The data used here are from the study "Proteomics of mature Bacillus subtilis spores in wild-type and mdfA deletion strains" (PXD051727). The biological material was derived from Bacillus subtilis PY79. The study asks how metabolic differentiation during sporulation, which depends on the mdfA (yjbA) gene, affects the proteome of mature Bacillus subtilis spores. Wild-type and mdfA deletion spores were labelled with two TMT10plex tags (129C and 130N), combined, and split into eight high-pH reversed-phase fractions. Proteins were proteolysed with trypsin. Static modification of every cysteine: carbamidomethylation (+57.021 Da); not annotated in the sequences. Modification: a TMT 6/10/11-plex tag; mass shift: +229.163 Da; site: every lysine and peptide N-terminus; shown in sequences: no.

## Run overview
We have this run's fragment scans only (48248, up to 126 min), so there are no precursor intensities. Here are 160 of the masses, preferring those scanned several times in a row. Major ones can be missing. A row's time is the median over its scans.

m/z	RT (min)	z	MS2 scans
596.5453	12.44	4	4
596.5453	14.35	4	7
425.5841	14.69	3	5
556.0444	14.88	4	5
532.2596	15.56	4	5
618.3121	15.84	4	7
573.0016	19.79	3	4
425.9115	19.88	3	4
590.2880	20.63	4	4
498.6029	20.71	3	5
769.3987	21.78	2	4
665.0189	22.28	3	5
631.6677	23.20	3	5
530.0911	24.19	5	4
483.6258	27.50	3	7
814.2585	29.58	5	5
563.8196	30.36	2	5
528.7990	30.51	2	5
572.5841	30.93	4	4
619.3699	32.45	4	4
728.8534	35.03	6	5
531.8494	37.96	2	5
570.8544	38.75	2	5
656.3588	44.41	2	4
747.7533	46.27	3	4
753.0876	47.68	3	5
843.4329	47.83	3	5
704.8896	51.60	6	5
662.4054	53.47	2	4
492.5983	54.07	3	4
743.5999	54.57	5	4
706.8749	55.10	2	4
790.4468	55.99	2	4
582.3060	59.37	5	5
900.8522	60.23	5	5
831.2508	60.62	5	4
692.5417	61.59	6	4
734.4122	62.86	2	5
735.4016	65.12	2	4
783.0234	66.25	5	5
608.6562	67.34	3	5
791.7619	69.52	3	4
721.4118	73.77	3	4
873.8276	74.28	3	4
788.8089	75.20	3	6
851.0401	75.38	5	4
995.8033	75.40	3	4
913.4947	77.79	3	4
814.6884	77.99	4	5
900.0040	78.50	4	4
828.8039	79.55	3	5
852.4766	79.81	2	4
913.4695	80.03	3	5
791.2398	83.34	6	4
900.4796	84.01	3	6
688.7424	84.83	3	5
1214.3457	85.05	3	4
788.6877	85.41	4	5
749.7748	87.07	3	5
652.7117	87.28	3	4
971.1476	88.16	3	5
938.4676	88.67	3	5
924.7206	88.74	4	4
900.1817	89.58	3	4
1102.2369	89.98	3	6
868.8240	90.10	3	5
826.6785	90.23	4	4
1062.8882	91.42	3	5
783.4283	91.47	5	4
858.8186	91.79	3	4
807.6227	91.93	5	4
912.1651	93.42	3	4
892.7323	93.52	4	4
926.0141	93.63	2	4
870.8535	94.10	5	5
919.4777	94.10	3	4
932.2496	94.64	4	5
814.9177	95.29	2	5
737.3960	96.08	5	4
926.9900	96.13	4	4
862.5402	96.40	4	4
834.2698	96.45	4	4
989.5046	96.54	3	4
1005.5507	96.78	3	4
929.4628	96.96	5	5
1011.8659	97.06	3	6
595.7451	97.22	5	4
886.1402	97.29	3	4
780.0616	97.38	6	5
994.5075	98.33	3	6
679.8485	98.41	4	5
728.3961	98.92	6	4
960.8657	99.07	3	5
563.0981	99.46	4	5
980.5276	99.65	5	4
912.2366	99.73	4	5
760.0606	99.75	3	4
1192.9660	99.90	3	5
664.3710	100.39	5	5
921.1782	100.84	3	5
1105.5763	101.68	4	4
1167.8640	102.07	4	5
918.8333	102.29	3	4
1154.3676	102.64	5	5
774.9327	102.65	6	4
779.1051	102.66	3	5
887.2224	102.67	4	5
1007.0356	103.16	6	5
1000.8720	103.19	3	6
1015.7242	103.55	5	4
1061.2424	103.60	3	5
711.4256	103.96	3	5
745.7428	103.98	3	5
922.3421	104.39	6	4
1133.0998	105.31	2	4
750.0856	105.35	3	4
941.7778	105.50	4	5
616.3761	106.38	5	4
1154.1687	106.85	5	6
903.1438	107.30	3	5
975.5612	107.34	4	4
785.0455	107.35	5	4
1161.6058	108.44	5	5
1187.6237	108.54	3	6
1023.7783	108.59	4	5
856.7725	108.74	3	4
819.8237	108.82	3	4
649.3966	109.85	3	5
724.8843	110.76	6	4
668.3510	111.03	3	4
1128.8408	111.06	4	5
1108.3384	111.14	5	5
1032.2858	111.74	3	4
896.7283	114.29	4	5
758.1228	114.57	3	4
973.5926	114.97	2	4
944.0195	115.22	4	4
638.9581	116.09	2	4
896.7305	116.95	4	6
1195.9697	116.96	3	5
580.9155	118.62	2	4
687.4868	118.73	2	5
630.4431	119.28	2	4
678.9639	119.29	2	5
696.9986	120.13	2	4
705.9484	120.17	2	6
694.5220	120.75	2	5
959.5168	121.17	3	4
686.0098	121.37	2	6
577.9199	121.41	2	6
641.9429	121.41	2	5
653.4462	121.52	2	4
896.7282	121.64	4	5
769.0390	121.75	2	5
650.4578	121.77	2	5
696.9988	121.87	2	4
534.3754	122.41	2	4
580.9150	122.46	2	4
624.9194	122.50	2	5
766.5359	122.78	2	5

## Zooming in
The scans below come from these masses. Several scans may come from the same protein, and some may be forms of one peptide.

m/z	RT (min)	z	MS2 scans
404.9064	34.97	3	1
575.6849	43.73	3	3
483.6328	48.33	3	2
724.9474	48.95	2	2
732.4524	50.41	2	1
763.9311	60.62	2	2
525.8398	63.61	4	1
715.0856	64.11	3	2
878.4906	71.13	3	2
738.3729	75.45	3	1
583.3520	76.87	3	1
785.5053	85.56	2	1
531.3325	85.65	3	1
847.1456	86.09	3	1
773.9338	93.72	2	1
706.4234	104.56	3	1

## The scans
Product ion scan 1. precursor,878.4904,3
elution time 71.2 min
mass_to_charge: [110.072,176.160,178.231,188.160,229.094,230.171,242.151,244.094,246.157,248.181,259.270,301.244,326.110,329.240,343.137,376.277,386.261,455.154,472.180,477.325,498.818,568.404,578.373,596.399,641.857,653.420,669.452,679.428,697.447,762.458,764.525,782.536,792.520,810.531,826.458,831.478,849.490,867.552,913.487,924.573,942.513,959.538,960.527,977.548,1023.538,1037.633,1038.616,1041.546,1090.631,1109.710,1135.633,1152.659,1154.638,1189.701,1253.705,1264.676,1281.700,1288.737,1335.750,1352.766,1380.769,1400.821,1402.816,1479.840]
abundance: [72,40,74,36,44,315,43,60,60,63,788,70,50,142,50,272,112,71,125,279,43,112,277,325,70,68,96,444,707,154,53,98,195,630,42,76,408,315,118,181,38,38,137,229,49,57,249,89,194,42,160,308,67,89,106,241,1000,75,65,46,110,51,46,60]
Candidates:
* VGPLTIGGNNEVVIQSM(+15.99)TTTK (prob. 99%)
Ion assignments: y1 = 376.28 | y2 = 477.33 | y3 = 578.37 | y5 = 826.46 | y6 = 913.49 | y7 = 1041.55 | y8 = 1154.64 | y9 = 1253.71 | y10 = 1352.77 | b1 = 329.24 | b2 = 386.26 | b4 = 596.40 | b5 = 697.45 | b6 = 810.53 | b7 = 867.55 | b8 = 924.57 | b9 = 1038.62 | b10 = 1152.66 | b11 = 1281.70 | b12 = 1380.77 | b13 = 1479.84 | y5-CH4SO = 762.46 | y6-CH4SO = 849.49 | y7-CH4SO = 977.55 | y7-H2O = 1023.54 | y8-CH4SO = 1090.63 | y9-CH4SO = 1189.70 | y10-NH3 = 1335.75 | b6-H2O = 792.52 | b10-NH3 = 1135.63 | b11-NH3 = 1264.68 | a1 = 301.24 | a4 = 568.40 | a5 = 669.45 | a6 = 782.54 | int. NN = 229.09 | int. IQ = 242.15 | int. NE = 244.09 | int. GGNN = 343.14 | whole tag = 230.17

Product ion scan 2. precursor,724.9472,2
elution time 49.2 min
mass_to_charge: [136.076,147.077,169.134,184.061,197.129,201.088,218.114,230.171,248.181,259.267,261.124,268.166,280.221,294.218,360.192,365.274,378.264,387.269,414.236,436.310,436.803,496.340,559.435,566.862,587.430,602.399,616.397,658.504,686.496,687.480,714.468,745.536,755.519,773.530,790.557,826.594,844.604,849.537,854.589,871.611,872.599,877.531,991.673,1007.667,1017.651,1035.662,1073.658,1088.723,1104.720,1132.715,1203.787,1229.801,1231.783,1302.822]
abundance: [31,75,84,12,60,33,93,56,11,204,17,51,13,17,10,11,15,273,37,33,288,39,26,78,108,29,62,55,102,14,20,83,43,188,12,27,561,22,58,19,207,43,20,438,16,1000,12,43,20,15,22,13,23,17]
Candidates:
* KVSVYPVAQ (prob. 99%)
Ion assignments: y1 = 147.08 | y2 = 218.11 | y4 = 414.24 | b1 = 587.43 | b2 = 686.50 | b3 = 773.53 | b4 = 872.60 | b4++ = 436.80 | b5 = 1035.66 | b6 = 1132.72 | b6++ = 566.86 | b7 = 1231.78 | b7++ = 616.40 | b8 = 1302.82 | y2-NH3 = 201.09 | b3-H2O = 755.52 | b4-H2O = 854.59 | b5-H2O = 1017.65 | a1 = 559.44 | a2 = 658.50 | a3 = 745.54 | a4 = 844.60 | a5 = 1007.67 | a6 = 1104.72 | a7 = 1203.79 | int. PV-CO = 169.13 | int. PV = 197.13 | int. YP = 261.12 | int. PVA = 268.17 | int. VYP = 360.19 | immonium Y = 136.08 | whole tag = 230.17

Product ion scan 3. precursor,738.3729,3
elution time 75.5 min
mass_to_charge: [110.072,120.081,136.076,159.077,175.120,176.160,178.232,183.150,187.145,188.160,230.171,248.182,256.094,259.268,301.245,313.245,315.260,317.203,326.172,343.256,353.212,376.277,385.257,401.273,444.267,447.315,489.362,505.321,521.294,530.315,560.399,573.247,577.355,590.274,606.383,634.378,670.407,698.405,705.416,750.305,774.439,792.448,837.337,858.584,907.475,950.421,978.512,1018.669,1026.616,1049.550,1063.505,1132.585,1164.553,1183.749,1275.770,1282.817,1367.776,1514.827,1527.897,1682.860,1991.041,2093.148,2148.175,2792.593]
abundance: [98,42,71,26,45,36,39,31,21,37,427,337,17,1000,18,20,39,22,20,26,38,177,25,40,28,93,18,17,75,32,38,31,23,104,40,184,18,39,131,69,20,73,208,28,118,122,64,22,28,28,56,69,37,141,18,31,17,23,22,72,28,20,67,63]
Candidates:
* SFGLASN(+0.98)AATLISCPTCGR (prob. 99%)
Ion assignments: y1 = 175.12 | y5 = 590.27 | y6 = 750.31 | y7 = 837.34 | y8 = 950.42 | y9 = 1063.51 | y10 = 1164.55 | b1 = 317.20 | b3 = 521.29 | b4 = 634.38 | b5 = 705.42 | b6 = 792.45 | b7 = 907.48 | b8 = 978.51 | b9 = 1049.55 | y5-NH3 = 573.25 | b6-H2O = 774.44 | b10-H2O = 1132.59 | a4 = 606.38 | immonium F = 120.08 | whole tag = 230.17

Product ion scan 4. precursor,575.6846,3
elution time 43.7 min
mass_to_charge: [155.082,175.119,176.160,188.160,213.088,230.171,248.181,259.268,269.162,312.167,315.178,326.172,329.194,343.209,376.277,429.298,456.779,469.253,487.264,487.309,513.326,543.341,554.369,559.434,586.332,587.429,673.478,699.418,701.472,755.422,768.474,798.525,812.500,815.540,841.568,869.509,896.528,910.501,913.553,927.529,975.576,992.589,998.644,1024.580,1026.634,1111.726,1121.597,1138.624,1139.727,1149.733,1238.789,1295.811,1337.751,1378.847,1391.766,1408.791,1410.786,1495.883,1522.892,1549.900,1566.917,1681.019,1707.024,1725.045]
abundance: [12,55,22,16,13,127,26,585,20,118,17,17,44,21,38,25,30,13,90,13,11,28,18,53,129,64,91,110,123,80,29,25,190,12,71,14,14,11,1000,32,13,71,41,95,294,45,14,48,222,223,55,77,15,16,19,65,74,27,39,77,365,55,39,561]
Candidates:
* WILRDIHWK (prob. 90%)
Ion assignments: y1 = 376.28 | y3 = 699.42 | y4 = 812.50 | y5 = 927.53 | b4 = 798.53 | b5 = 913.55 | b6 = 1026.63 | y5-NH3 = 910.50 | b5-NH3 = 896.53 | a6 = 998.64 | precursor = 1725.05 | whole tag = 230.17

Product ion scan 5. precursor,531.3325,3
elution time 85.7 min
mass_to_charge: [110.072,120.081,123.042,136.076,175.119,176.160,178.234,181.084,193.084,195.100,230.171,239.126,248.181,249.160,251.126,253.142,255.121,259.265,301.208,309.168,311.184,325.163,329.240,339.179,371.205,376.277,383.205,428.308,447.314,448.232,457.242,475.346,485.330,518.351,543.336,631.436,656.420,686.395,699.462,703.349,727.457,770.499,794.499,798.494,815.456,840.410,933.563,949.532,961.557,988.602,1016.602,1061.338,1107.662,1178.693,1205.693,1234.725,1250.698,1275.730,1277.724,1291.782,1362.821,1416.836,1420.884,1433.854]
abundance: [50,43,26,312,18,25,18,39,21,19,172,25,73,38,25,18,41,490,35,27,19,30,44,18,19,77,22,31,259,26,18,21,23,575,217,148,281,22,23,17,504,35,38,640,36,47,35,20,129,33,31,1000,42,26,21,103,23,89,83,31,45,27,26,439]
Candidates:
* EMNKLAAK (prob. 30%)
* ALAPILGEISK and a sodium ion in place of a proton (+21.982 Da), position not fixed by the fragments (prob. 15%)
Ion assignments (best match): y1 = 376.28 | y2 = 447.31 | y3 = 518.35 | y4 = 631.44 | b4 = 961.56 | a4 = 933.56 | whole tag = 230.17

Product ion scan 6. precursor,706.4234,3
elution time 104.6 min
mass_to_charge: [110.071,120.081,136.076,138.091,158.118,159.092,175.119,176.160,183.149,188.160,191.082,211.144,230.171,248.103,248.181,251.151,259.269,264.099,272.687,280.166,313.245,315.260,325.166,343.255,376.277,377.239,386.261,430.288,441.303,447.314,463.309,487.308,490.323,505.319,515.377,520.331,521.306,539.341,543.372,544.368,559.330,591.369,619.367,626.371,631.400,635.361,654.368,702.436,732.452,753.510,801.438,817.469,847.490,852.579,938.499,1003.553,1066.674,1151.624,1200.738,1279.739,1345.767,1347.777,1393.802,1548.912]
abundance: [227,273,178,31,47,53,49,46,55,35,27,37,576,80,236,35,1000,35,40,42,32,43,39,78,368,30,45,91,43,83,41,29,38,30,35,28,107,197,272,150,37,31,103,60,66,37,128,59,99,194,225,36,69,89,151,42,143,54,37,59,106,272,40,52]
Candidates:
* ISIPLVVDIHFDYK (prob. 90%)
Ion assignments: y1 = 376.28 | y2 = 539.34 | y3 = 654.37 | y4 = 801.44 | y5 = 938.50 | b1 = 343.26 | b2 = 430.29 | b3 = 543.37 | b5 = 753.51 | b6 = 852.58 | b8 = 1066.67 | b11++ = 732.45 | a1 = 315.26 | a3 = 515.38 | immonium H = 110.07 | immonium F = 120.08 | immonium Y = 136.08 | whole tag = 230.17

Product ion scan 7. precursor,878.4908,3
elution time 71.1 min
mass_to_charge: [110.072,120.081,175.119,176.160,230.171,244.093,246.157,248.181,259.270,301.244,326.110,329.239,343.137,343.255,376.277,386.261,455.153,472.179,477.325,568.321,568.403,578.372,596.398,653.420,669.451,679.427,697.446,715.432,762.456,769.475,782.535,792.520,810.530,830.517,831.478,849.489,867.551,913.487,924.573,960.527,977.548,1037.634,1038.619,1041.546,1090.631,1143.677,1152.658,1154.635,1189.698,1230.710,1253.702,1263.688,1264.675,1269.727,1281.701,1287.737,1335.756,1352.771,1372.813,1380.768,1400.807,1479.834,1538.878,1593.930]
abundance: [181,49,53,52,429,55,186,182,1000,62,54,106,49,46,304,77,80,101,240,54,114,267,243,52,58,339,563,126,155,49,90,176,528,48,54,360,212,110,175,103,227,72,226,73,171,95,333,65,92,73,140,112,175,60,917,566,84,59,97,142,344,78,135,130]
Same precursor as scan 1 and at about the same time. Recurring here: that scan's y1, y2, y3, y6, y7, y8, y9 and y10.
Candidates:
* VGPLTIGGNNEVVIQSM(+15.99)TTTK (prob. 99%)
Ion assignments: y1 = 376.28 | y2 = 477.33 | y3 = 578.37 | y4 = 679.43 | y6 = 913.49 | y7 = 1041.55 | y8 = 1154.64 | y9 = 1253.70 | y10 = 1352.77 | b1 = 329.24 | b2 = 386.26 | b4 = 596.40 | b5 = 697.45 | b6 = 810.53 | b7 = 867.55 | b8 = 924.57 | b9 = 1038.62 | b10 = 1152.66 | b11 = 1281.70 | b12 = 1380.77 | b13 = 1479.83 | y5-CH4SO = 762.46 | y6-CH4SO = 849.49 | y7-CH4SO = 977.55 | y8-CH4SO = 1090.63 | y9-CH4SO = 1189.70 | b6-H2O = 792.52 | b11-H2O = 1263.69 | b11-NH3 = 1264.68 | a1 = 301.24 | a4 = 568.40 | a5 = 669.45 | a6 = 782.54 | int. NE = 244.09 | int. GGNN = 343.14 | whole tag = 230.17
Further peaks fit a co-eluting peptide: NKELAESGIHFIGTGVSGGEEGALKGPSIM(+15.99)PGGQK (5+, m/z 877.89): y5 = 715.43 | b3 = 830.52 | b6 = 1143.68 | b7 = 1230.71 | b8 = 1287.74

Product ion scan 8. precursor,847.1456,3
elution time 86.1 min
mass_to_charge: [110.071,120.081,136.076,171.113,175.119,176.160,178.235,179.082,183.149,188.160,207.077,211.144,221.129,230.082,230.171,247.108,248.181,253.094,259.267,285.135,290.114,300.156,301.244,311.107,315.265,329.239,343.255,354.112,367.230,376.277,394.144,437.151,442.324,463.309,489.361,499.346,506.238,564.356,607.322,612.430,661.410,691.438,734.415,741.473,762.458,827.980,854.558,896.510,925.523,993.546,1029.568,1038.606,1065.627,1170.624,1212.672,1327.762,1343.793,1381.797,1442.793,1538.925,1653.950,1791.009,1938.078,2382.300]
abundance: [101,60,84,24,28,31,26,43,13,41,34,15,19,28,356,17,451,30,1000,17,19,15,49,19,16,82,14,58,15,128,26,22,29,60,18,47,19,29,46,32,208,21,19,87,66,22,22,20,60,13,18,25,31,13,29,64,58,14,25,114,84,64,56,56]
Candidates:
* VIGLEIGADDYVTKPFSTR (prob. 99%)
Ion assignments: y1 = 175.12 | y5 = 607.32 | y7 = 1065.63 | y9 = 1327.76 | y10 = 1442.79 | b1 = 329.24 | b2 = 442.32 | b3 = 499.35 | b4 = 612.43 | b5 = 741.47 | b6 = 854.56 | b10 = 1212.67 | a1 = 301.24 | immonium F = 120.08 | immonium Y = 136.08 | whole tag = 230.17

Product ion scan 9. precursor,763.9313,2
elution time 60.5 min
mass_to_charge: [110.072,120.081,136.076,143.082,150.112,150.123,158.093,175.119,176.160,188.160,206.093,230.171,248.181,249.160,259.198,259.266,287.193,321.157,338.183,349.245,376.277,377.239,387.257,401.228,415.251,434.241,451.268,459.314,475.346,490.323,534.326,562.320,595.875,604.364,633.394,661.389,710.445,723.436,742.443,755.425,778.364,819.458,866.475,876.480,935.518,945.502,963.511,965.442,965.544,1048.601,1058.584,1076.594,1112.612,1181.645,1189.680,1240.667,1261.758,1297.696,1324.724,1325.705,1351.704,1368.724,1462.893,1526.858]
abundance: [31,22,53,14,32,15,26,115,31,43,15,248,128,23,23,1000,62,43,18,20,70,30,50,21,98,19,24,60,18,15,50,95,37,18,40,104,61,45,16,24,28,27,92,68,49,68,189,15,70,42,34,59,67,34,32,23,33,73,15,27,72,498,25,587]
Candidates:
* GQFVTGGSILYR (prob. 99%)
Ion assignments: y1 = 175.12 | y2 = 338.18 | y3 = 451.27 | y8 = 866.48 | y9 = 965.54 | y10 = 1112.61 | y11 = 1240.67 | b1 = 287.19 | b2 = 415.25 | b3 = 562.32 | b4 = 661.39 | b6 = 819.46 | b7 = 876.48 | b8 = 963.51 | b9 = 1076.59 | b10 = 1189.68 | y1-NH3 = 158.09 | y2-NH3 = 321.16 | y3-NH3 = 434.24 | b8-H2O = 945.50 | b9-H2O = 1058.58 | a1 = 259.20 | a2 = 387.26 | a3 = 534.33 | a4 = 633.39 | a8 = 935.52 | a9 = 1048.60 | precursor-NH3++ = 755.43 | precursor = 1526.86 | immonium F = 120.08 | immonium Y = 136.08 | whole tag = 230.17

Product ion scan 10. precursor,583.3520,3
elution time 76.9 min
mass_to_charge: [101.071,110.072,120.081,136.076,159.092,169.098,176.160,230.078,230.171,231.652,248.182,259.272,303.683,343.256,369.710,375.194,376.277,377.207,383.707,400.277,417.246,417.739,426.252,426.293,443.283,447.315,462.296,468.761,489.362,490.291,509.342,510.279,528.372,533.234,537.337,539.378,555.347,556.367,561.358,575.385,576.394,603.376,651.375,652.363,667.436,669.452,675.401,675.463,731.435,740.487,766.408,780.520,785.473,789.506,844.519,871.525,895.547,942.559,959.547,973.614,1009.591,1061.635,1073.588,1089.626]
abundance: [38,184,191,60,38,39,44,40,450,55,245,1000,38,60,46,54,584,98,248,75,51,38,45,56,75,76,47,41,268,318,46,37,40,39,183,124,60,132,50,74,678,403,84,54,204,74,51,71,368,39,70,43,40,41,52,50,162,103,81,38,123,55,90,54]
Candidates:
* M(+15.99)ILQLDNVSLK (prob. 99%)
Ion assignments: y1 = 376.28 | y2 = 489.36 | y3 = 576.39 | y4 = 675.46 | y5 = 789.51 | b1 = 377.21 | b2 = 490.29 | b3 = 603.38 | b4 = 731.44 | b5 = 844.52 | b6 = 959.55 | b7 = 1073.59 | b2-CH4SO = 426.29 | b3-CH4SO = 539.38 | b4-CH4SO = 667.44 | b5-CH4SO = 780.52 | b6-CH4SO = 895.55 | b7-CH4SO = 1009.59 | a2 = 462.30 | a3 = 575.39 | immonium Q = 101.07 | whole tag = 230.17

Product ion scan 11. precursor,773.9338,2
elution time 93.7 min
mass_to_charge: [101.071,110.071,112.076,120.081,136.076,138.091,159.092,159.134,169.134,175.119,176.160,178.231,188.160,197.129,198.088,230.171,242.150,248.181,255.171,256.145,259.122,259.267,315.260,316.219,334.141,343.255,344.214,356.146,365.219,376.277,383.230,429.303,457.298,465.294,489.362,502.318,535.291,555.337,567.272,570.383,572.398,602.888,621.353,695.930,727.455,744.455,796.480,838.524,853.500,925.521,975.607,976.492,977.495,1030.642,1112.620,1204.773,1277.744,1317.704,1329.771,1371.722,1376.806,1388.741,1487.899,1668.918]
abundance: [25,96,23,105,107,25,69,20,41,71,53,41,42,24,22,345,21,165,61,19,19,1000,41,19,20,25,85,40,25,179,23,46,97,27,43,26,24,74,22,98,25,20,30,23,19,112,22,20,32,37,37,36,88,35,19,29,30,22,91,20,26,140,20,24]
Candidates:
* NLIPEEWFIR with an M+1 precursor (prob. 70%)
Ion assignments: y1 = 175.12 | y4 = 621.35 | y7 = 976.49 | b1 = 344.21 | b2 = 457.30 | b3 = 570.38 | b5 = 796.48 | b6 = 925.52 | a1 = 316.22 | a2 = 429.30 | immonium F = 120.08 | immonium W = 159.09 | whole tag = 230.17 | y7 13C = 977.50

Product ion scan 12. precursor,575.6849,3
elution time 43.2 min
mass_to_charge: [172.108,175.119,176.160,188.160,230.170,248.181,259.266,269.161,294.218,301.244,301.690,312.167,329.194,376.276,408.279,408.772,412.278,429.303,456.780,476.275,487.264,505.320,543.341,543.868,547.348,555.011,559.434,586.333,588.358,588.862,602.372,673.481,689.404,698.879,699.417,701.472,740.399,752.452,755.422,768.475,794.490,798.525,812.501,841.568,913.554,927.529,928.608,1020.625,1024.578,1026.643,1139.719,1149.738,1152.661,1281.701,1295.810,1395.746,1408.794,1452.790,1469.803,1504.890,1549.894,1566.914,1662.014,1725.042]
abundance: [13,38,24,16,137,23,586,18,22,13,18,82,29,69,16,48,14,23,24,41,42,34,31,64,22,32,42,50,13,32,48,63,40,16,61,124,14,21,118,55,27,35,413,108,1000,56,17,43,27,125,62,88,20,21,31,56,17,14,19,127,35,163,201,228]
The same precursor as scan 4. Shared peaks include that scan's b4, b5, b6, y1, y3, y4 and y5.
Candidates:
* WILRDIHWK (prob. 80%)
Ion assignments: y1 = 376.28 | y3 = 699.42 | y4 = 812.50 | y5 = 927.53 | b4 = 798.53 | b5 = 913.55 | b6 = 1026.64 | y4-H2O = 794.49 | precursor = 1725.04 | whole tag = 230.17

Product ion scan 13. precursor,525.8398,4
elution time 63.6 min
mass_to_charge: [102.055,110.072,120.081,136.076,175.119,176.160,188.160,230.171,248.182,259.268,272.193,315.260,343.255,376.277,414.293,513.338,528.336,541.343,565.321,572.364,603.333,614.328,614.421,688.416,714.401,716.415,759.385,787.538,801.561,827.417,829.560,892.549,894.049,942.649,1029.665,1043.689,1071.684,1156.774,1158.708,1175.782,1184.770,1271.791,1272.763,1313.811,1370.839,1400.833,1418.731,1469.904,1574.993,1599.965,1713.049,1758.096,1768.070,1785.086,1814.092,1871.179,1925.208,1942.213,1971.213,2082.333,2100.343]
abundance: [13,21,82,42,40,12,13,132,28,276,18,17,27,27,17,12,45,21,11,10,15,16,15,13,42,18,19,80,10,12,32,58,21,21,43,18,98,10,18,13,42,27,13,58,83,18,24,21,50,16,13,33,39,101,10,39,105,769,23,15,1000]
Candidates:
* LKELELEGVVKR (prob. 99%)
Ion assignments: y1 = 175.12 | y5 = 787.54 | y7 = 1029.67 | y8 = 1158.71 | y9 = 1271.79 | y10 = 1400.83 | y11 = 1758.10 | b1 = 343.26 | b3 = 829.56 | b4 = 942.65 | b5 = 1071.68 | b6 = 1184.77 | b7 = 1313.81 | b8 = 1370.84 | b9 = 1469.90 | y3-NH3 = 614.42 | a1 = 315.26 | a3 = 801.56 | a5 = 1043.69 | a6 = 1156.77 | precursor = 2100.34 | immonium E = 102.06 | whole tag = 230.17

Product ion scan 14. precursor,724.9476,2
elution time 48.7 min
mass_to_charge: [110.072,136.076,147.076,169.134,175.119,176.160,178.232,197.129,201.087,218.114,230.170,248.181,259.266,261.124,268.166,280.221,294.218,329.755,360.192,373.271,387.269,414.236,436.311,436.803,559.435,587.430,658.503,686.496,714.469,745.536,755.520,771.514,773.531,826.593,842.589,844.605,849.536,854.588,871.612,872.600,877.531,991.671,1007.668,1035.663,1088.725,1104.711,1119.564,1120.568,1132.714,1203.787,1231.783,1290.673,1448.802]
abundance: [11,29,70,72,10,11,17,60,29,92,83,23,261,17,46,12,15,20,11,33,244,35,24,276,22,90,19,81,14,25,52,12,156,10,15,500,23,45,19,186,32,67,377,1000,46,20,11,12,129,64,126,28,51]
The same precursor as scan 2. Shared peaks include that scan's b4, b4++, b5, b6, b7, y1, y2 and y4.
Candidates:
* KVSVYPVAQ (prob. 99%)
Ion assignments: y1 = 147.08 | y2 = 218.11 | y4 = 414.24 | b1 = 587.43 | b2 = 686.50 | b3 = 773.53 | b4 = 872.60 | b4++ = 436.80 | b5 = 1035.66 | b6 = 1132.71 | b7 = 1231.78 | y2-NH3 = 201.09 | b3-H2O = 755.52 | b4-H2O = 854.59 | a1 = 559.44 | a2 = 658.50 | a3 = 745.54 | a4 = 844.61 | a5 = 1007.67 | a7 = 1203.79 | int. PV-CO = 169.13 | int. PV = 197.13 | int. YP = 261.12 | int. PVA = 268.17 | int. VYP = 360.19 | immonium Y = 136.08 | whole tag = 230.17

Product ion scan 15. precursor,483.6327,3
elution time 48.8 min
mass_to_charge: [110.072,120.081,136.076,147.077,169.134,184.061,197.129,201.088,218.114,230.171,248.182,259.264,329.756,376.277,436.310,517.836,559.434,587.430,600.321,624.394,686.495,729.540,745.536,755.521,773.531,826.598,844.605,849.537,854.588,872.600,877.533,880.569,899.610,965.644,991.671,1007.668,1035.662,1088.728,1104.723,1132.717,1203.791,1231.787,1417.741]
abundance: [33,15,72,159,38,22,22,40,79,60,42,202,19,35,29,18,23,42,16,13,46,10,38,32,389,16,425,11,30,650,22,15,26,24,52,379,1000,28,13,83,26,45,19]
Same neutral mass as scan 2, at another charge and at about the same time. The peaks in common include scan 2's b2, b3, b4, b5, b6, b7, y1 and y2.
Candidates:
* KVSVYPVAQ (prob. 99%)
Ion assignments: y1 = 147.08 | y2 = 218.11 | b1 = 587.43 | b2 = 686.50 | b3 = 773.53 | b4 = 872.60 | b5 = 1035.66 | b6 = 1132.72 | b7 = 1231.79 | y2-NH3 = 201.09 | b3-H2O = 755.52 | b4-H2O = 854.59 | a1 = 559.43 | a3 = 745.54 | a4 = 844.61 | a5 = 1007.67 | a6 = 1104.72 | a7 = 1203.79 | int. PV-CO = 169.13 | int. PV = 197.13 | immonium Y = 136.08 | whole tag = 230.17

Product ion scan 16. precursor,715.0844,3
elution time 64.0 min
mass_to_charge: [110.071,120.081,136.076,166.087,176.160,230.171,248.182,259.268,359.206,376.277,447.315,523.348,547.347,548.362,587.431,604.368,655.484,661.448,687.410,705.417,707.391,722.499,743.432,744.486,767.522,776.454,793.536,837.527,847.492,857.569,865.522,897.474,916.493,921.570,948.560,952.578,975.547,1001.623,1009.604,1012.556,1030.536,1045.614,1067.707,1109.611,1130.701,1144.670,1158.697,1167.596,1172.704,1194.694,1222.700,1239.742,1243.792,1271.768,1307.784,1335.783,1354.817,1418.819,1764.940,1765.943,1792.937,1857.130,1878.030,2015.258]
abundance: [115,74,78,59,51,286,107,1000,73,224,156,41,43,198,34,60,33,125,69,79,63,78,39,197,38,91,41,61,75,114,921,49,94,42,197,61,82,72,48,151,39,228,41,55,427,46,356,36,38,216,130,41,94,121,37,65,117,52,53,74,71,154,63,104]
Candidates:
* KYDM(+15.99)PIIM(+15.99)LTAK (prob. 99%)
Ion assignments: y1 = 376.28 | y2 = 447.32 | y3 = 548.36 | y4 = 661.45 | y6 = 921.57 | b1 = 587.43 | b3 = 865.52 | b4 = 1012.56 | b5 = 1109.61 | b6 = 1222.70 | b7 = 1335.78 | y5-CH4SO = 744.49 | y6-CH4SO = 857.57 | y8-CH4SO = 1067.71 | b4-CH4SO = 948.56 | b5-CH4SO = 1045.61 | b6-CH4SO = 1158.70 | b8-CH4SO = 1418.82 | a2 = 722.50 | a3 = 837.53 | a6 = 1194.69 | a7 = 1307.78 | immonium Y = 136.08 | whole tag = 230.17

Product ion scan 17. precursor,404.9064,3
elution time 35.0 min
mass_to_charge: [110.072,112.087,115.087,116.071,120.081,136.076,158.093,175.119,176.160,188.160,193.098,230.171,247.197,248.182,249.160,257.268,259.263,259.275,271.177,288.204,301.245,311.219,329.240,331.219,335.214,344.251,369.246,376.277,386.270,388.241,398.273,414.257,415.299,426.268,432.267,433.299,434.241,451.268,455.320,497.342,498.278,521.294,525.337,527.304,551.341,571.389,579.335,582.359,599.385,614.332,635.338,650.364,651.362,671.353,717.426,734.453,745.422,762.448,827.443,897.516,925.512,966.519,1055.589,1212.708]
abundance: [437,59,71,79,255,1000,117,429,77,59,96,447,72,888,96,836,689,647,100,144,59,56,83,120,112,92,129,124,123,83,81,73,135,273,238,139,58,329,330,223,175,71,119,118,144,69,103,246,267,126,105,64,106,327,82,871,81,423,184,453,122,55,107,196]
Candidates:
* RGVGYYLR (prob. 99%)
Ion assignments: y1 = 175.12 | y2 = 288.20 | y3 = 451.27 | y4 = 614.33 | y5 = 671.35 | y7 = 827.44 | b1 = 386.27 | b4 = 599.39 | b5 = 762.45 | b6 = 925.51 | y1-NH3 = 158.09 | y2-NH3 = 271.18 | y3-NH3 = 434.24 | b2-NH3 = 426.27 | b3-NH3 = 525.34 | b4-NH3 = 582.36 | b5-NH3 = 745.42 | a2 = 415.30 | a4 = 571.39 | a5 = 734.45 | a6 = 897.52 | precursor = 1212.71 | immonium R-NH3 = 112.09 | immonium Y = 136.08 | whole tag = 230.17

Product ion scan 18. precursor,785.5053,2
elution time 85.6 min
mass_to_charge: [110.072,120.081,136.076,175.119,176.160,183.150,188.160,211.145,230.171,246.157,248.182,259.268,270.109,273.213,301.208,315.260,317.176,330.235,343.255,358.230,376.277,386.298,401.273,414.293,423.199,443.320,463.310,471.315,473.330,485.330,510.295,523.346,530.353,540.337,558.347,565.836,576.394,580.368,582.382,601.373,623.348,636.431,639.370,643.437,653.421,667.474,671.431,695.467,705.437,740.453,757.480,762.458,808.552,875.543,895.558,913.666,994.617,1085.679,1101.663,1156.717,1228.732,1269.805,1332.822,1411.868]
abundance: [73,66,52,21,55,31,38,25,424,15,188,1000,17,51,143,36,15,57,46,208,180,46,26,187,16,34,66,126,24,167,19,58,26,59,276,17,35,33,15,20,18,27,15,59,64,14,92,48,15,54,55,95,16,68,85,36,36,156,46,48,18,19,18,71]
Candidates:
* ALAPILGEISK (prob. 99%)
Ion assignments: y1 = 376.28 | y2 = 463.31 | y3 = 576.39 | y4 = 705.44 | y5 = 762.46 | y6 = 875.54 | y8 = 1085.68 | y9 = 1156.72 | y10 = 1269.81 | b1 = 301.21 | b2 = 414.29 | b3 = 485.33 | b4 = 582.38 | b5 = 695.47 | b6 = 808.55 | b8 = 994.62 | a1 = 273.21 | a2 = 386.30 | a5 = 667.47 | int. PILGE = 510.30 | whole tag = 230.17

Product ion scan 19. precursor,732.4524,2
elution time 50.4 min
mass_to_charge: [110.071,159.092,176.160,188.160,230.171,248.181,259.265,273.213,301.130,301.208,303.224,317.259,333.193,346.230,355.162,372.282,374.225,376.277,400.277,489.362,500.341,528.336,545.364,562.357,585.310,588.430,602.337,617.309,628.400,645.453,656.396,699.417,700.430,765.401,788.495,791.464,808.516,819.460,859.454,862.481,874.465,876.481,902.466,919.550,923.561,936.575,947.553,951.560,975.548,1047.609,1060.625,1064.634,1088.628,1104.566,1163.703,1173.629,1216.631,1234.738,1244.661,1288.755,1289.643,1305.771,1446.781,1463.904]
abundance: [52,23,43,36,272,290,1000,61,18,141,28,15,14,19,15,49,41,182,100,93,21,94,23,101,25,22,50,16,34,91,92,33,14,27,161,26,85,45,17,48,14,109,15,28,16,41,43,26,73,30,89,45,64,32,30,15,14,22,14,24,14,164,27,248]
Candidates:
* AVQQYGVLK (prob. 99%)
Ion assignments: y1 = 376.28 | y2 = 489.36 | y3 = 588.43 | y4 = 645.45 | y5 = 808.52 | y6 = 936.58 | y7 = 1064.63 | y8 = 1163.70 | b1 = 301.21 | b2 = 400.28 | b3 = 528.34 | b4 = 656.40 | b5 = 819.46 | b6 = 876.48 | b7 = 975.55 | b8 = 1088.63 | y6-NH3 = 919.55 | y7-NH3 = 1047.61 | b6-NH3 = 859.45 | a1 = 273.21 | a2 = 372.28 | a3 = 500.34 | a4 = 628.40 | a5 = 791.46 | a7 = 947.55 | precursor = 1463.90 | whole tag = 230.17

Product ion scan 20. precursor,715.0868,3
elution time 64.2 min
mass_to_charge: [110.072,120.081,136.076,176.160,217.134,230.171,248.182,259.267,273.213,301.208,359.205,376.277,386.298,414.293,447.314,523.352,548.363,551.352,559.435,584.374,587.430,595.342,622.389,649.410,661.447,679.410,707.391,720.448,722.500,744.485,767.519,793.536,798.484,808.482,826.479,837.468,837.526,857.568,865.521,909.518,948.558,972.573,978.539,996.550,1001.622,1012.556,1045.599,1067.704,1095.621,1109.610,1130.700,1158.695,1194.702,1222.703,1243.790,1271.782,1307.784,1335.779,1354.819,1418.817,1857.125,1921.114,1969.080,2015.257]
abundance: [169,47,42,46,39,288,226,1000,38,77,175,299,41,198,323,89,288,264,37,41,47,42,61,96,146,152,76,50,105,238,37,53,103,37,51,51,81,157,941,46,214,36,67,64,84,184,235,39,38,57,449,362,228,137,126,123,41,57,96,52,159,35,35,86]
The same precursor as scan 16 and at about the same time. Shared peaks include scan 16's b4, b5, b6, b7, y1, y2, y3 and y4.
Candidates:
* KYDM(+15.99)PIIM(+15.99)LTAK (prob. 99%)
Ion assignments: y1 = 376.28 | y2 = 447.31 | y3 = 548.36 | y4 = 661.45 | y5 = 808.48 | b1 = 587.43 | b3 = 865.52 | b4 = 1012.56 | b5 = 1109.61 | b6 = 1222.70 | b7 = 1335.78 | y5-CH4SO = 744.49 | y6-CH4SO = 857.57 | y8-CH4SO = 1067.70 | b4-CH4SO = 948.56 | b6-CH4SO = 1158.70 | b7-CH4SO = 1271.78 | b8-CH4SO = 1418.82 | a1 = 559.44 | a2 = 722.50 | a3 = 837.53 | a6 = 1194.70 | a7 = 1307.78 | immonium Y = 136.08 | whole tag = 230.17

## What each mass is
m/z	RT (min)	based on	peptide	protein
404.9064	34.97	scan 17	RGVGYYLR	walR
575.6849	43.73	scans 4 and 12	WILRDIHWK	ylmA
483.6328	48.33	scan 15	KVSVYPVAQ	rpmA
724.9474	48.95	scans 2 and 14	KVSVYPVAQ	rpmA
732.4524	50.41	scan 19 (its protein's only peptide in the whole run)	AVQQYGVLK	yukJ (rests on one peptide)
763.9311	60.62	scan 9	GQFVTGGSILYR	rpmA
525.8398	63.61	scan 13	LKELELEGVVKR	yvaP
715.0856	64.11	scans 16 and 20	KYDM(+15.99)PIIM(+15.99)LTAK	walR
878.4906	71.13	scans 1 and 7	VGPLTIGGNNEVVIQSM(+15.99)TTTK	ispG
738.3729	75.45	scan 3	SFGLASN(+0.98)AATLISCPTCGR	ispG
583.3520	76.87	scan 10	M(+15.99)ILQLDNVSLK	ylmA
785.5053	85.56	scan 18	ALAPILGEISK	yvaP
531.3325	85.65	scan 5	EMNKLAAK (only a guess)	-
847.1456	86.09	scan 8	VIGLEIGADDYVTKPFSTR	walR
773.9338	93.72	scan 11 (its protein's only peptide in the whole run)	NLIPEEWFIR with an M+1 precursor (uncertain)	yhbD, if the peptide is right (rests on one peptide)
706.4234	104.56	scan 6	ISIPLVVDIHFDYK	ispG

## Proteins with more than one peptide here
- Scans 1, 3, 6 and 7: 3 peptides of 4-hydroxy-3-methylbut-2-en-1-yl diphosphate synthase (flavodoxin) (ispG, P54482). These scans cover residues 17-37, 79-92 and 257-275 of its 377 residues.
- Scans 2, 9, 14 and 15: 2 peptides of Large ribosomal subunit protein bL27 (rpmA, P05657). These scans cover residues 36-47 and 86-94 of its 94 residues.
- Scans 4 and 10: 2 peptides of ABC transporter ATP-binding protein (ylmA, A0A164ZXC0). These scans cover residues 1-11 and 16-24 of its 264 residues. Scan 12 may belong here too.
- Scans 8, 16, 17 and 20: 3 peptides of Transcriptional regulatory protein WalR (walR, P37478). These scans cover residues 71-82, 89-107 and 223-230 of its 235 residues.
- Scans 13 and 18: 2 peptides of Uncharacterized HTH-type transcriptional regulator YvaP (yvaP, O32238). These scans cover residues 55-66 and 86-96 of its 108 residues.